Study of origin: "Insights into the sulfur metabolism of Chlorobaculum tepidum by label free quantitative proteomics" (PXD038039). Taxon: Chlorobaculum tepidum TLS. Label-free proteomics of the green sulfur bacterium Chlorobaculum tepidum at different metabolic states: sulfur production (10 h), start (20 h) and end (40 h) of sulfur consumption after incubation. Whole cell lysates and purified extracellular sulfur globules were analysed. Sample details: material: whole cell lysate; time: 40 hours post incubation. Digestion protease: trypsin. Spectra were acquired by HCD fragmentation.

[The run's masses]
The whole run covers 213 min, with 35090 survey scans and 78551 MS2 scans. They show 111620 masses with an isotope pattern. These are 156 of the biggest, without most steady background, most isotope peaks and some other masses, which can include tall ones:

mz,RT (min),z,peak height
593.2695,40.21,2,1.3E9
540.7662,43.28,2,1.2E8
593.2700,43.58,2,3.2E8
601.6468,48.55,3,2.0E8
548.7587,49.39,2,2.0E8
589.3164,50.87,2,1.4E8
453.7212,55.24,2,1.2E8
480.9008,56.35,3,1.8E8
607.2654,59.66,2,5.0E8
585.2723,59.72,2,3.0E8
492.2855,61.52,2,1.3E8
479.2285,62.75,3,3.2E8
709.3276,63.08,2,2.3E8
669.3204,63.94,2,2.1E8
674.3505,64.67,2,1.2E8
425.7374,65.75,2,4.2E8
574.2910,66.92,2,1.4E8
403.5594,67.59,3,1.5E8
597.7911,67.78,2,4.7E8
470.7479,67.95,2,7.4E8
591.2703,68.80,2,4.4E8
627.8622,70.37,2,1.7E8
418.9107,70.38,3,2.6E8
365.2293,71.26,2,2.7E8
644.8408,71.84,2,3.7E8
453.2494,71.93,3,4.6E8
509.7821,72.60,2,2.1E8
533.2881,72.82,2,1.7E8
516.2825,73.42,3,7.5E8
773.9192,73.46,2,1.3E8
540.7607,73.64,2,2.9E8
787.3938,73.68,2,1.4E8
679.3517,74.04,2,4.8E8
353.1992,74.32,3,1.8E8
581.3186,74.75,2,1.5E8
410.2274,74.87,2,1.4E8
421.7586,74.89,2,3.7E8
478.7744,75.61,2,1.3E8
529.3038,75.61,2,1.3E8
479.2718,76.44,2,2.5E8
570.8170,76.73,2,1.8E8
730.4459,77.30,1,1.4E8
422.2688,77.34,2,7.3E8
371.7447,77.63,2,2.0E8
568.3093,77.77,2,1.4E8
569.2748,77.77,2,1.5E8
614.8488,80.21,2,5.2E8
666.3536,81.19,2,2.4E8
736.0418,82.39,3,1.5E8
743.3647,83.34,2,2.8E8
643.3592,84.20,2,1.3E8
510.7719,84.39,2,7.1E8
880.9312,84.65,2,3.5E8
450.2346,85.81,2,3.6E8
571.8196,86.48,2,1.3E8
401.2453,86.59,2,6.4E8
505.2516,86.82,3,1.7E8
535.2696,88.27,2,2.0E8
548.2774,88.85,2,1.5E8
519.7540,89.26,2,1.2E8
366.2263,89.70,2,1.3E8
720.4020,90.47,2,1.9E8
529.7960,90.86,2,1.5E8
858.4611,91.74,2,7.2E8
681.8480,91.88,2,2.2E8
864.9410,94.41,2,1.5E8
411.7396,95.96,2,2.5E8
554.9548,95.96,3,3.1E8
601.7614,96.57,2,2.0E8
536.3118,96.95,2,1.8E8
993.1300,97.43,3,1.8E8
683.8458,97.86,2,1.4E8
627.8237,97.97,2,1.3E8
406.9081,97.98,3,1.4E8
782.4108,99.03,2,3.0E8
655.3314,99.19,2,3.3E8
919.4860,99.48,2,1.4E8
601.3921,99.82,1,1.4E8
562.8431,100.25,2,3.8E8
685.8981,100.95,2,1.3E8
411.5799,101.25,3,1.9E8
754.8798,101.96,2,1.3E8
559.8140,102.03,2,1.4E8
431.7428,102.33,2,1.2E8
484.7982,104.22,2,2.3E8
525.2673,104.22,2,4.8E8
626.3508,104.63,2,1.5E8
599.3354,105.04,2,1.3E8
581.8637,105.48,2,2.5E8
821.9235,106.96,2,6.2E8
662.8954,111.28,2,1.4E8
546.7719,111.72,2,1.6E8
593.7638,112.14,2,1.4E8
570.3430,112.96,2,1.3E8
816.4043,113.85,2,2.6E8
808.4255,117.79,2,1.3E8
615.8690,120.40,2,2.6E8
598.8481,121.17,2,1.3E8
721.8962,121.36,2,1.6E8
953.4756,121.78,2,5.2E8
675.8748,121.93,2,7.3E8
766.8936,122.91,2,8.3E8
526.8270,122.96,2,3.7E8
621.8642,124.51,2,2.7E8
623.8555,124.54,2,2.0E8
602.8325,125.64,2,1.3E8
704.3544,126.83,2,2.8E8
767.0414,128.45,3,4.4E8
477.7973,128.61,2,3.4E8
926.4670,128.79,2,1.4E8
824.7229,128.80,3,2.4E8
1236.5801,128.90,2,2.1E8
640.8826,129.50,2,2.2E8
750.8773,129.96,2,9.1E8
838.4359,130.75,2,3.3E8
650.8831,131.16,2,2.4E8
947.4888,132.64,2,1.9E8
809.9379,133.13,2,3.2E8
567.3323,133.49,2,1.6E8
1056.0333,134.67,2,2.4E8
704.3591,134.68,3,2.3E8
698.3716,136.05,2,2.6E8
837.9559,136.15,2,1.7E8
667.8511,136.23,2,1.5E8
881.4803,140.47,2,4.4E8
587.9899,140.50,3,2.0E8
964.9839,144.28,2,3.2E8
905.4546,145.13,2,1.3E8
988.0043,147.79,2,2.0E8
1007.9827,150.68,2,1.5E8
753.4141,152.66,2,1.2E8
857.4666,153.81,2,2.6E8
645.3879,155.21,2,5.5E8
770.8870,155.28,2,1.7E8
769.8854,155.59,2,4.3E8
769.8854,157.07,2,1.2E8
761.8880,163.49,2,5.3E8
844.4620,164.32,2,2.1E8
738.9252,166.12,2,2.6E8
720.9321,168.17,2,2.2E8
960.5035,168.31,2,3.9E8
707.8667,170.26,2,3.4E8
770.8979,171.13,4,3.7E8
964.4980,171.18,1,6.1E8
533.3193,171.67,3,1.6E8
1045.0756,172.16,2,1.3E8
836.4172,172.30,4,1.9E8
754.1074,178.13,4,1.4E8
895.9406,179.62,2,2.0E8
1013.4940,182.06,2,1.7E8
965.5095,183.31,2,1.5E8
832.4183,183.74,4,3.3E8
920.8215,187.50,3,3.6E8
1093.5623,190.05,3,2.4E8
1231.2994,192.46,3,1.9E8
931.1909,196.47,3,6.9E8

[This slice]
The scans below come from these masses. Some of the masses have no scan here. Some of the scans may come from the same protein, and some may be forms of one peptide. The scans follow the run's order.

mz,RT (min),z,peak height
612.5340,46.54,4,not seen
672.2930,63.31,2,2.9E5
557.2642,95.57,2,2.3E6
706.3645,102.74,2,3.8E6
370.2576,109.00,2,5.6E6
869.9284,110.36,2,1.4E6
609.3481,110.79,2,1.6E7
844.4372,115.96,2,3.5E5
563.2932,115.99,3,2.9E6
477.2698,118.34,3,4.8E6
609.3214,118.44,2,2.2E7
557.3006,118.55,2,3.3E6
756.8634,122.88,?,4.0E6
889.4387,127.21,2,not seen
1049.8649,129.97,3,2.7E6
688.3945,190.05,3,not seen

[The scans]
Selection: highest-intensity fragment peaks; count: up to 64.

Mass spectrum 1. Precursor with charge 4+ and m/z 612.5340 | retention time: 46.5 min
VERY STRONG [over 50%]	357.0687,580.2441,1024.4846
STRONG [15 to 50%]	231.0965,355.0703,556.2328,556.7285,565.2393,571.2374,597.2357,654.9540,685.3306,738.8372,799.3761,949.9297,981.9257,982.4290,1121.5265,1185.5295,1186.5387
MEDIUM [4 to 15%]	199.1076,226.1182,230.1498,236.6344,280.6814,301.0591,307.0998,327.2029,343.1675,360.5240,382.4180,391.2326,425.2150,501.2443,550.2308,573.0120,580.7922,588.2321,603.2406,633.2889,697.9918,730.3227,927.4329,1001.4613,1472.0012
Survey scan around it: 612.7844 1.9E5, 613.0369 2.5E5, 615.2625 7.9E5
What each peak is: [(425.2150, "y3 +YSR"), (685.3306, "y5 +PY"), (343.1675, "y5^2"), (799.3761, "y6 +N"), (927.4329, "y7 +Q"), (1024.4846, "y8 +P"), (738.8372, "y12^2"), (981.9257, "y17^2"), (654.9540, "y17^3"), (730.3227, "y12-17^2"), (949.9297, "y17-64^2"), (327.2029, "int PTK"), (982.4290, "y17^2 iso1")]
Shortlist:
* ASPTKPGNAM[Oxidation]SNNHPQNPYYSR 0.90
Protein: peptide-methionine (R)-S-oxide reductase (CT0103, Q8KG65)

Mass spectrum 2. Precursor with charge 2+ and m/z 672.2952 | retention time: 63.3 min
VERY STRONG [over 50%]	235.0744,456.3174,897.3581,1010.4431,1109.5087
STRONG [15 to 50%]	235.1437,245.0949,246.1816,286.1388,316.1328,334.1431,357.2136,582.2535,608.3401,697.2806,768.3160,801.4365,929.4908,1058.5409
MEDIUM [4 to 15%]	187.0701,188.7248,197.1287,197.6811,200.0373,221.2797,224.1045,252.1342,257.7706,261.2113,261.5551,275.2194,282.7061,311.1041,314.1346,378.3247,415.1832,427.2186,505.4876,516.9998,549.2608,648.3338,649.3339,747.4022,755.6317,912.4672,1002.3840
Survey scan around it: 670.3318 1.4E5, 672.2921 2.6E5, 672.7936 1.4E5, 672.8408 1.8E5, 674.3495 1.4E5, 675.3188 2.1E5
What each peak is: [(582.2535, "y4"), (697.2806, "y5 +D"), (768.3160, "y6 +A"), (897.3581, "y7 +E"), (1010.4431, "y8 +I"), (1109.5087, "y9 +V"), (235.0744, "b2 +SM[Oxidation]"), (334.1431, "b3 +V"), (316.1328, "b3-18")]
Shortlist:
* SM[Oxidation]VIEADEYDR 0.99
Protein: UDP-N-acetylmuramate--L-alanine ligase (murC, Q8KGD5)
Probable second peptide in the scan: ADVEQESEPIVK, charge 2, m/z 672.34; its peaks: b2 187.0701, y2 246.1816, b3 286.1388, b4 415.1832, y4 456.3174, y7 801.4365, y8 929.4908, y9 1058.5409

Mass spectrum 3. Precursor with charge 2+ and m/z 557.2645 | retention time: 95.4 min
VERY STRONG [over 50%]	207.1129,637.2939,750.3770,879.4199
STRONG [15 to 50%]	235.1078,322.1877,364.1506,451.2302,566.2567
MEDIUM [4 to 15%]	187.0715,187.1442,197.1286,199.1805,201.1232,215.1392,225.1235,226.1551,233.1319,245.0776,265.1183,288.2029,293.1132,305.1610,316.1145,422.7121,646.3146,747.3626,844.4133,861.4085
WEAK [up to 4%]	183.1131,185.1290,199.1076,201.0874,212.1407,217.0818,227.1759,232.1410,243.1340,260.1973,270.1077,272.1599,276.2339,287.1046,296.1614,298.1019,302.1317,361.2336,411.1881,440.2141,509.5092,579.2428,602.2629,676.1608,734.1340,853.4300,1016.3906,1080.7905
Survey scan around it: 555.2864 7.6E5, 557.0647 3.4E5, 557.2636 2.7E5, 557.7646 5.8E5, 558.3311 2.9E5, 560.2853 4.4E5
What each peak is: [(322.1877, "y2 +FR"), (451.2302, "y3 +E"), (566.2567, "y4 +D"), (637.2939, "y5 +A"), (750.3770, "y6 +I"), (879.4199, "y7 +E"), (440.2141, "y7^2"), (235.1078, "b2 +AY"), (364.1506, "b3 +E"), (305.1610, "y2-17"), (861.4085, "y7-18"), (207.1129, "a2"), (185.1290, "int IA"), (187.0715, "int AD"), (215.1392, "int EI-28"), (217.0818, "int DE-28"), (225.1235, "int EI-18"), (243.1340, "int EI"), (245.0776, "int DE"), (265.1183, "int YE-28"), (293.1132, "int YE"), (298.1019, "int ADE-18"), (316.1145, "int ADE")]
Shortlist:
* AYEIADEFR 0.99
Protein: Bacteriochlorophyllide d C-8(2)-methyltransferase (bchQ, Q8KBK9)

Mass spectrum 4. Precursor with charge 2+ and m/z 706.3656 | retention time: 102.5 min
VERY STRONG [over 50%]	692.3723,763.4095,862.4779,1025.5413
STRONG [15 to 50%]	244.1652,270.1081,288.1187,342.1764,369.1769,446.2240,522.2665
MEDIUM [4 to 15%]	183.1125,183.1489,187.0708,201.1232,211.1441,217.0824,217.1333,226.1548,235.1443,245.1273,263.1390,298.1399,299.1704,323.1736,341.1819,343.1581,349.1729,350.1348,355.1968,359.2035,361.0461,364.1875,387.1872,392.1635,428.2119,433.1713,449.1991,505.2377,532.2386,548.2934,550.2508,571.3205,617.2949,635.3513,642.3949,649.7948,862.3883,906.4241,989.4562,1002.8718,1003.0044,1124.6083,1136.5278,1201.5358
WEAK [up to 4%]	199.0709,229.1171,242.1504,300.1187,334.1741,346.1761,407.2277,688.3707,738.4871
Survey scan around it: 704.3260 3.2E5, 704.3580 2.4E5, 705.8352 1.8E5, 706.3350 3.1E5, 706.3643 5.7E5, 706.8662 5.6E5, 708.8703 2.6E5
What each peak is: [(359.2035, "y3 +PSR"), (522.2665, "y4 +Y"), (635.3513, "y5 +I"), (692.3723, "y6 +G"), (763.4095, "y7 +A"), (862.4779, "y8 +V"), (1025.5413, "y9 +Y"), (1124.6083, "y10 +V"), (187.0708, "b2 +AD"), (288.1187, "b3 +T"), (387.1872, "b4 +V"), (550.2508, "b5 +Y"), (245.1273, "y2-17"), (342.1764, "y3-17"), (505.2377, "y4-17"), (270.1081, "b3-18"), (369.1769, "b4-18"), (532.2386, "b5-18"), (183.1125, "int TV-18"), (199.0709, "int DT-18"), (201.1232, "int TV"), (217.0824, "int DT"), (235.1443, "int VY-28"), (242.1504, "int AGI"), (263.1390, "int VY"), (334.1741, "int YVA"), (346.1761, "int TVY-18"), (364.1875, "int TVY")]
Shortlist:
* ADTVYVAGIYPSR 0.99
Protein: UDP-N-acetylmuramate--L-alanine ligase (murC, Q8KGD5)

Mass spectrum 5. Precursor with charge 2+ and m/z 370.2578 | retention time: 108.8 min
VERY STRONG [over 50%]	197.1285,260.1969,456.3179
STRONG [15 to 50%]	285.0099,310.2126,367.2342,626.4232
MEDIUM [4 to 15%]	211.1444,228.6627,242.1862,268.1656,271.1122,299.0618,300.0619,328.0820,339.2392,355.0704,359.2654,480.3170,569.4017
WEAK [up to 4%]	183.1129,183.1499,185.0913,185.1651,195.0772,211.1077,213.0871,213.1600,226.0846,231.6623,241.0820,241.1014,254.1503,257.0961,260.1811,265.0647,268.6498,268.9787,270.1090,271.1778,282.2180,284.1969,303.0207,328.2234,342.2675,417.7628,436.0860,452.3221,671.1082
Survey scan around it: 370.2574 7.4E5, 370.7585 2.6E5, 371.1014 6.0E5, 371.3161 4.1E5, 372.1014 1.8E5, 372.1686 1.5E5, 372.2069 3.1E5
What each peak is: [(260.1969, "y2 +IK"), (359.2654, "y3 +V"), (456.3179, "y4 +P"), (228.6627, "y4^2"), (569.4017, "y5 +I"), (626.4232, "y6 +G"), (284.1969, "b3 +LGI"), (480.3170, "b5 +PV"), (242.1862, "y2-18"), (452.3221, "a5"), (183.1499, "int IP-28"), (185.1651, "int VI-28"), (197.1285, "int PV"), (211.1444, "int IP"), (213.1600, "int VI"), (268.1656, "int GIP"), (310.2126, "int IPV"), (367.2342, "int GIPV")]
Shortlist:
* LGIPVIK 0.99
Protein: UDP-N-acetylmuramate--L-alanine ligase (murC, Q8KGD5)

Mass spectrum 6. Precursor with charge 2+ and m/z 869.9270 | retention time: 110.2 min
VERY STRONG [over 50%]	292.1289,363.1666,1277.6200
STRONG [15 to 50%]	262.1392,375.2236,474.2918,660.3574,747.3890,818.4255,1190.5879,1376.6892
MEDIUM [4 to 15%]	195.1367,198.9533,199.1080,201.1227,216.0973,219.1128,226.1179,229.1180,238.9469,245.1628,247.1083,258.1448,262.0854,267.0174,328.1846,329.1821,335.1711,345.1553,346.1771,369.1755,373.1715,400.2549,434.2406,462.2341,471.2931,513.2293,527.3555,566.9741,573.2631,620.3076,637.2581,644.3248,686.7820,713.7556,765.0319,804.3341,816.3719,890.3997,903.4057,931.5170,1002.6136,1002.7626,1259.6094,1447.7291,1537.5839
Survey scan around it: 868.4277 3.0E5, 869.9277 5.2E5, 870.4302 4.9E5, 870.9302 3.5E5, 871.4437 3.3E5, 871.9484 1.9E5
What each peak is: [(262.1392, "y2 +DK"), (375.2236, "y3 +I"), (474.2918, "y4 +V"), (660.3574, "y6 +GE"), (747.3890, "y7 +S"), (818.4255, "y8 +A"), (931.5170, "y9 +L"), (1190.5879, "y12 +GSD"), (1277.6200, "y13 +S"), (1376.6892, "y14 +V"), (1447.7291, "y15 +A"), (292.1289, "b3 +SGF"), (363.1666, "b4 +A"), (462.2341, "b5 +V"), (1259.6094, "y13-18"), (345.1553, "b4-18"), (335.1711, "a4"), (434.2406, "a5"), (201.1227, "int DL-28"), (216.0973, "int ASG"), (219.1128, "int FA"), (229.1180, "int DL"), (258.1448, "int AVS"), (328.1846, "int VID"), (329.1821, "int LASG"), (373.1715, "int GSDL")]
Shortlist:
* SGFAVSGSDLASGEVIDK 0.99
Protein: UDP-N-acetylmuramate--L-alanine ligase (murC, Q8KGD5)

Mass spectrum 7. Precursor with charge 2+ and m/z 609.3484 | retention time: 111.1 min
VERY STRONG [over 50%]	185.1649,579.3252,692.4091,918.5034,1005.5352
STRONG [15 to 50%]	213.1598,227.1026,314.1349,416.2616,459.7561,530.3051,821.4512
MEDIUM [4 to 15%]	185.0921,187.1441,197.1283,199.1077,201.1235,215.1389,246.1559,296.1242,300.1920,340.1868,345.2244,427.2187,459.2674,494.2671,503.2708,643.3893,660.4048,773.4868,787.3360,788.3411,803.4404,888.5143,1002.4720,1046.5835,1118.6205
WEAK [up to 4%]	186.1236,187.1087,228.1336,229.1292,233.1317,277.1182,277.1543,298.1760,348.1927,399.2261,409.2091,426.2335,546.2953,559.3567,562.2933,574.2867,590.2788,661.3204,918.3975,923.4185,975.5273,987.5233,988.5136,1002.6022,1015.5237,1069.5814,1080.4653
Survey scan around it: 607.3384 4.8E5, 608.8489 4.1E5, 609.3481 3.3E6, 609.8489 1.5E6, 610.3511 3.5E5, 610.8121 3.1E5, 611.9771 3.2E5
What each peak is: [(246.1559, "y2 +AR"), (345.2244, "y3 +V"), (416.2616, "y4 +A"), (579.3252, "y5 +Y"), (692.4091, "y6 +L"), (821.4512, "y7 +E"), (918.5034, "y8 +P"), (459.7561, "y8^2"), (1005.5352, "y9 +S"), (503.2708, "y9^2"), (1118.6205, "y10 +L"), (213.1598, "b2 +VL"), (300.1920, "b3 +S"), (229.1292, "y2-17"), (562.2933, "y5-17"), (803.4404, "y7-18"), (987.5233, "y9-18"), (988.5136, "y9-17"), (494.2671, "y9-18^2"), (185.1649, "a2"), (185.0921, "int SP"), (199.1077, "int PE-28"), (201.1235, "int LS"), (227.1026, "int PE"), (277.1543, "int LY"), (296.1242, "int SPE-18"), (298.1760, "int LSP"), (314.1349, "int SPE"), (340.1868, "int PEL"), (348.1927, "int LYA"), (427.2187, "int LSPE"), (574.2867, "int PELYA")]
Shortlist:
* VLSPELYAVAR 0.99
Protein: peptide-methionine (R)-S-oxide reductase (CT0103, Q8KG65)
Probable second peptide in the scan: VAGTDITSAIIR, charge 2, m/z 608.85; its peaks: b3 228.1336, y5 559.3567, y6 660.4048, y7 773.4868, y8 888.5143, y10 1046.5835

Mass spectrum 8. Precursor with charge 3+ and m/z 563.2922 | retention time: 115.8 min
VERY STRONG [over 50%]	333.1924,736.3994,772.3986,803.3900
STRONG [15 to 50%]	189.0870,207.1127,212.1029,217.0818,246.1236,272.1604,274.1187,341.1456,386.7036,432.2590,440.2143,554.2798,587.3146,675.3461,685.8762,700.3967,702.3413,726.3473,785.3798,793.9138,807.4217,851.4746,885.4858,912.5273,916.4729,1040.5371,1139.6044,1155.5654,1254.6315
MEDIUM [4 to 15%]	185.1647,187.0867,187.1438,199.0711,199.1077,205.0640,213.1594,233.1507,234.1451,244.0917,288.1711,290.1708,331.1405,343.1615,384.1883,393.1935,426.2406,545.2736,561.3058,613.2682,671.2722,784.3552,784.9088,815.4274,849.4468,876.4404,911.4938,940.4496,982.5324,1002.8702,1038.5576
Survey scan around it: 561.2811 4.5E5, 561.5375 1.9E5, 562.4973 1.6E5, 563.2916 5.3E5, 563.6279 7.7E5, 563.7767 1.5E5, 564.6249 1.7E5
What each peak is: [(333.1924, "y2 +WK"), (432.2590, "y3 +V"), (561.3058, "y4 +E"), (675.3461, "y5 +N"), (772.3986, "y6 +P"), (386.7036, "y6^2"), (885.4858, "y7 +L"), (685.8762, "y11^2"), (736.3994, "y12^2 +T"), (793.9138, "y13^2 +D"), (217.0818, "b2 +TD"), (803.3900, "b7"), (916.4729, "b8 +L"), (784.9088, "y13-18^2"), (199.0711, "b2-18"), (785.3798, "b7-18"), (393.1935, "b7-18^2"), (189.0870, "a2"), (212.1029, "int PN"), (244.0917, "int NE"), (341.1456, "int PNE"), (343.1615, "int NEV"), (440.2143, "int DLPN")]
Shortlist:
* TDTTRLDLPNEVWK 0.99
Protein: peptide-methionine (R)-S-oxide reductase (CT0103, Q8KG65)

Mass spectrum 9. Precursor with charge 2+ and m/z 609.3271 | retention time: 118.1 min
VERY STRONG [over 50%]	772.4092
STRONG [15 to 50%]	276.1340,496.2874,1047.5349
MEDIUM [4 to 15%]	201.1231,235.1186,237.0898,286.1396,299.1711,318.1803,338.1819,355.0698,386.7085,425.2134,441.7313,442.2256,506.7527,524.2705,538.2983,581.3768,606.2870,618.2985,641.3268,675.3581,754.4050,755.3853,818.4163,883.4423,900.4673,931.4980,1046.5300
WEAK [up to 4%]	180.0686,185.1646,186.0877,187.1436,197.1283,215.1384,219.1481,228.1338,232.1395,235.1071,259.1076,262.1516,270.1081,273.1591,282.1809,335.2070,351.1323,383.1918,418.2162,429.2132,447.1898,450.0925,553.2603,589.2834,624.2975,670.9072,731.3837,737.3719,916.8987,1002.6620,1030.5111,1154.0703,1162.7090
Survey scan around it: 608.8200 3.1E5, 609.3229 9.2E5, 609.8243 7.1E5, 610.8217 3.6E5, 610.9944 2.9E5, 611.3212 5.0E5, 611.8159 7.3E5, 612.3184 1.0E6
What each peak is: [(262.1516, "y2 +SR"), (425.2134, "y3 +Y"), (538.2983, "y4 +L"), (675.3581, "y5 +H"), (338.1819, "y5^2"), (772.4092, "y6 +P"), (386.7085, "y6^2"), (900.4673, "y7 +Q"), (1047.5349, "y8 +F"), (524.2705, "y8^2"), (318.1803, "b3 +AVF"), (754.4050, "y6-18"), (755.3853, "y6-17"), (883.4423, "y7-17"), (441.7313, "y7-18^2"), (442.2256, "y7-17^2"), (1030.5111, "y8-17"), (429.2132, "b4-17"), (235.1186, "int PH"), (276.1340, "int FQ")]
Shortlist:
* AVFQPHLYSR 0.99
Protein: UDP-N-acetylmuramate--L-alanine ligase (murC, Q8KGD5)

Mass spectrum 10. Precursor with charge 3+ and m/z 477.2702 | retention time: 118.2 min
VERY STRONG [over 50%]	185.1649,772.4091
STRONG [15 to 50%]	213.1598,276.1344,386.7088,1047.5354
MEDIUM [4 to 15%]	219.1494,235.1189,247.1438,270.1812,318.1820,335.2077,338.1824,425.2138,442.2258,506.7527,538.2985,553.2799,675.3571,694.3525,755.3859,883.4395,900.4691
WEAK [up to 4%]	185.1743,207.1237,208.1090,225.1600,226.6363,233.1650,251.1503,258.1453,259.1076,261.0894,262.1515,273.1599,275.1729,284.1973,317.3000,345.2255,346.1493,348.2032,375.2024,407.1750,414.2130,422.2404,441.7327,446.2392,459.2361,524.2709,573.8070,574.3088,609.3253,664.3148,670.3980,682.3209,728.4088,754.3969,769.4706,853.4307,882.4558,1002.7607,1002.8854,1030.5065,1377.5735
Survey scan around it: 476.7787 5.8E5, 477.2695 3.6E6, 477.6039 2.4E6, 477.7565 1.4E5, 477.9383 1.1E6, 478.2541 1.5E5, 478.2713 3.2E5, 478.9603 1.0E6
Relative to scan 9, the neutral mass is about 212.15 Da heavier. Shared peaks include that scan's y4, y5, y5^2, y6, y6^2, y7, y8 and y8^2.
What each peak is: [(262.1515, "y2 +SR"), (425.2138, "y3 +Y"), (538.2985, "y4 +L"), (675.3571, "y5 +H"), (338.1824, "y5^2"), (772.4091, "y6 +P"), (386.7088, "y6^2"), (900.4691, "y7 +Q"), (1047.5354, "y8 +F"), (524.2709, "y8^2"), (573.8070, "y9^2 +V"), (609.3253, "y10^2 +A"), (213.1598, "b2 +IV"), (284.1973, "b3 +A"), (754.3969, "y6-18"), (755.3859, "y6-17"), (882.4558, "y7-18"), (883.4395, "y7-17"), (441.7327, "y7-18^2"), (442.2258, "y7-17^2"), (1030.5065, "y8-17"), (185.1649, "a2"), (207.1237, "int PH-28"), (219.1494, "int VF-28"), (235.1189, "int PH"), (247.1438, "int VF"), (251.1503, "int HL"), (270.1812, "int VAV"), (276.1344, "int FQ"), (318.1820, "int AVF"), (348.2032, "int PHL"), (375.2024, "int VFQ"), (414.2130, "int HLY"), (446.2392, "int AVFQ"), (574.3088, "y9^2 iso1")]
Shortlist:
* IVAVFQPHLYSR 0.99
Protein: UDP-N-acetylmuramate--L-alanine ligase (murC, Q8KGD5)

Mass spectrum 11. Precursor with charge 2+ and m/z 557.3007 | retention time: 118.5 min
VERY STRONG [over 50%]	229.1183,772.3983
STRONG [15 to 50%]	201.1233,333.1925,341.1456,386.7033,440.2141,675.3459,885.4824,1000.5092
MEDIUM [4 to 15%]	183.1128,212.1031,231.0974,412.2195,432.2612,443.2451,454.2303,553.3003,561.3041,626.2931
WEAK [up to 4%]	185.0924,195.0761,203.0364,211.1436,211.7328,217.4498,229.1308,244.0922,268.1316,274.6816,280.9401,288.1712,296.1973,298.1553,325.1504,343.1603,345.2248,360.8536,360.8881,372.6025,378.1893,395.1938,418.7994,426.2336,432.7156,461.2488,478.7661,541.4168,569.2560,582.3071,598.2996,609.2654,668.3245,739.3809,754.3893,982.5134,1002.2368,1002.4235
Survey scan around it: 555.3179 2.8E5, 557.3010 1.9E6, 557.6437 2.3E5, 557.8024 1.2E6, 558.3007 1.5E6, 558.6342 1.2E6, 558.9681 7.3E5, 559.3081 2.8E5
Compared with scan 8, this peptide measures about 574.27 Da lighter. Shared peaks include that scan's y2, y3, y4, y5, y6, y6^2 and y7. Moved by the same mass: scan 8's b7 to 229.1183 (b2 here).
What each peak is: [(333.1925, "y2 +WK"), (432.2612, "y3 +V"), (561.3041, "y4 +E"), (675.3459, "y5 +N"), (772.3983, "y6 +P"), (386.7033, "y6^2"), (885.4824, "y7 +L"), (443.2451, "y7^2"), (1000.5092, "y8 +D"), (229.1183, "b2 +LD"), (553.3003, "b5 +LPN"), (754.3893, "y6-18"), (378.1893, "y6-17^2"), (201.1233, "a2"), (211.1436, "int LP"), (212.1031, "int PN"), (244.0922, "int NE"), (325.1504, "int NEV-18"), (341.1456, "int PNE"), (343.1603, "int NEV"), (440.2141, "int DLPN"), (454.2303, "int LPNE"), (626.2931, "int PNEVW")]
Shortlist:
* LDLPNEVWK 0.99
Protein: peptide-methionine (R)-S-oxide reductase (CT0103, Q8KG65)

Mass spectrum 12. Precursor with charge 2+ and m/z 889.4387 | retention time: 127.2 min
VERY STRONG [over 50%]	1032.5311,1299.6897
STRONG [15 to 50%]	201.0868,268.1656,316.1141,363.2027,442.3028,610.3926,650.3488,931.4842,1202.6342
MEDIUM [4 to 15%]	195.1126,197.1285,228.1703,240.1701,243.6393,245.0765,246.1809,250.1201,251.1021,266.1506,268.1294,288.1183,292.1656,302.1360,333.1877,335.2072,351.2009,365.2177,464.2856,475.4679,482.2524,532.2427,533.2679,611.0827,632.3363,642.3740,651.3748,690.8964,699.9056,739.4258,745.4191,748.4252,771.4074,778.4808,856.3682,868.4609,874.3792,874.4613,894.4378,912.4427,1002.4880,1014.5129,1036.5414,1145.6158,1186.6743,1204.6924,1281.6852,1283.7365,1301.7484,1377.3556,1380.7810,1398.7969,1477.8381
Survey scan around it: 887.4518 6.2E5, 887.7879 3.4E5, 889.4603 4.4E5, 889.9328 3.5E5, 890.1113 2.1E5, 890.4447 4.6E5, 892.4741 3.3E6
What each peak is: [(333.1877, "y3 +ASR"), (533.2679, "y5 +AE"), (632.3363, "y6 +V"), (745.4191, "y7 +L"), (874.4613, "y8 +E"), (931.4842, "y9 +G"), (1032.5311, "y10 +T"), (1145.6158, "y11 +I"), (1202.6342, "y12 +G"), (1299.6897, "y13 +P"), (650.3488, "y13^2"), (201.0868, "b2 +AE"), (316.1141, "b3 +D"), (1014.5129, "y10-18"), (1281.6852, "y13-18"), (288.1183, "a3"), (245.0765, "int ED"), (268.1656, "int PGI")]
Shortlist:
* AEDYPGITGELVAEASR 0.90
Protein: UDP-N-acetylmuramate--L-alanine ligase (murC, Q8KGD5)

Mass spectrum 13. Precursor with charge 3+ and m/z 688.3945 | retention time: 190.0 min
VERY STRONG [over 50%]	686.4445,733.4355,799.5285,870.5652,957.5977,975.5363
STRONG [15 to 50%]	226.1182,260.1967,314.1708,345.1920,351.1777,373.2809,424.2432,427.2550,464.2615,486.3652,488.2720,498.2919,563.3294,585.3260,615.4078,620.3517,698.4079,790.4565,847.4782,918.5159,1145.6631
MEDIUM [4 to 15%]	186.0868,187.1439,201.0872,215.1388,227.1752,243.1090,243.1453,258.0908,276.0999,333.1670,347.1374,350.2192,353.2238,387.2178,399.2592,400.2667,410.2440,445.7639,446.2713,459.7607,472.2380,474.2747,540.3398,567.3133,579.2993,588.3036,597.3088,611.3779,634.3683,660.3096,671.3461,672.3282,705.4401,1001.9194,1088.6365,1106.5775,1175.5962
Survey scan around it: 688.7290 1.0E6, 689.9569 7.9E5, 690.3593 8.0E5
What each peak is: [(260.1967, "y2 +LK"), (373.2809, "y3 +L"), (187.1439, "y3^2"), (486.3652, "y4 +L"), (615.4078, "y5 +E"), (686.4445, "y6 +A"), (799.5285, "y7 +I"), (400.2667, "y7^2"), (870.5652, "y8 +A"), (957.5977, "y9 +S"), (1088.6365, "y10 +M"), (1145.6631, "y11 +G"), (351.1777, "b3 +NVH"), (464.2615, "b4 +I"), (563.3294, "b5 +V"), (620.3517, "b6 +G"), (733.4355, "b7 +I"), (790.4565, "b8 +G"), (847.4782, "b9 +G"), (424.2432, "b9^2"), (918.5159, "b10 +A"), (459.7607, "b10^2"), (975.5363, "b11 +G"), (488.2720, "b11^2"), (1106.5775, "b12 +M"), (597.3088, "b13^2 +S"), (333.1670, "b3-18"), (387.2178, "b8-17^2"), (1175.5962, "b13-18"), (588.3036, "b13-18^2"), (705.4401, "a7"), (186.0868, "int GGA"), (201.0872, "int AE"), (227.1752, "int LL"), (243.1090, "int GGAG"), (258.0908, "int GMS-18"), (276.0999, "int GMS"), (314.1708, "int IAE"), (347.1374, "int AGMS"), (350.2192, "int VHI"), (427.2550, "int IAEL")]
Shortlist:
* NVHIVGIGGAGMSAIAELLLK 0.99
Protein: UDP-N-acetylmuramate--L-alanine ligase (murC, Q8KGD5)

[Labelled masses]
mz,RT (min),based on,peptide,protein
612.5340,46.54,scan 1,ASPTKPGNAM[Oxidation]SNNHPQNPYYSR,peptide-methionine (R)-S-oxide reductase (Q8KG65)
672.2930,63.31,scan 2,SM[Oxidation]VIEADEYDR,murC
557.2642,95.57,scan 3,AYEIADEFR,bchQ
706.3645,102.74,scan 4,ADTVYVAGIYPSR,murC
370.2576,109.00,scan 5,LGIPVIK,murC
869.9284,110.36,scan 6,SGFAVSGSDLASGEVIDK,murC
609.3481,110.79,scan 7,VLSPELYAVAR,peptide-methionine (R)-S-oxide reductase (Q8KG65)
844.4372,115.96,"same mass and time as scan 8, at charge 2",TDTTRLDLPNEVWK,peptide-methionine (R)-S-oxide reductase (Q8KG65)
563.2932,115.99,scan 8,TDTTRLDLPNEVWK,peptide-methionine (R)-S-oxide reductase (Q8KG65)
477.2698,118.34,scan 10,IVAVFQPHLYSR,murC
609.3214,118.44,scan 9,AVFQPHLYSR,murC
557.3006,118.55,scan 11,LDLPNEVWK,peptide-methionine (R)-S-oxide reductase (Q8KG65)
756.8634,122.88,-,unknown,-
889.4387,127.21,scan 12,AEDYPGITGELVAEASR,murC
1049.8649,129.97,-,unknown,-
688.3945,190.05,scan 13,NVHIVGIGGAGMSAIAELLLK,murC

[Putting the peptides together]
- Scans 1, 7, 8 and 11: 4 peptides of peptide-methionine (R)-S-oxide reductase (CT0103, Q8KG65). These scans cover residues 24-59 and 61-71 of its 185 residues.
- Scans 2, 4, 5, 6, 9, 10, 12 and 13: 8 peptides of UDP-N-acetylmuramate--L-alanine ligase (murC, Q8KGD5). These scans cover residues 11-49, 92-98, 161-171, 357-368, 383-395 and 398-414 of its 475 residues.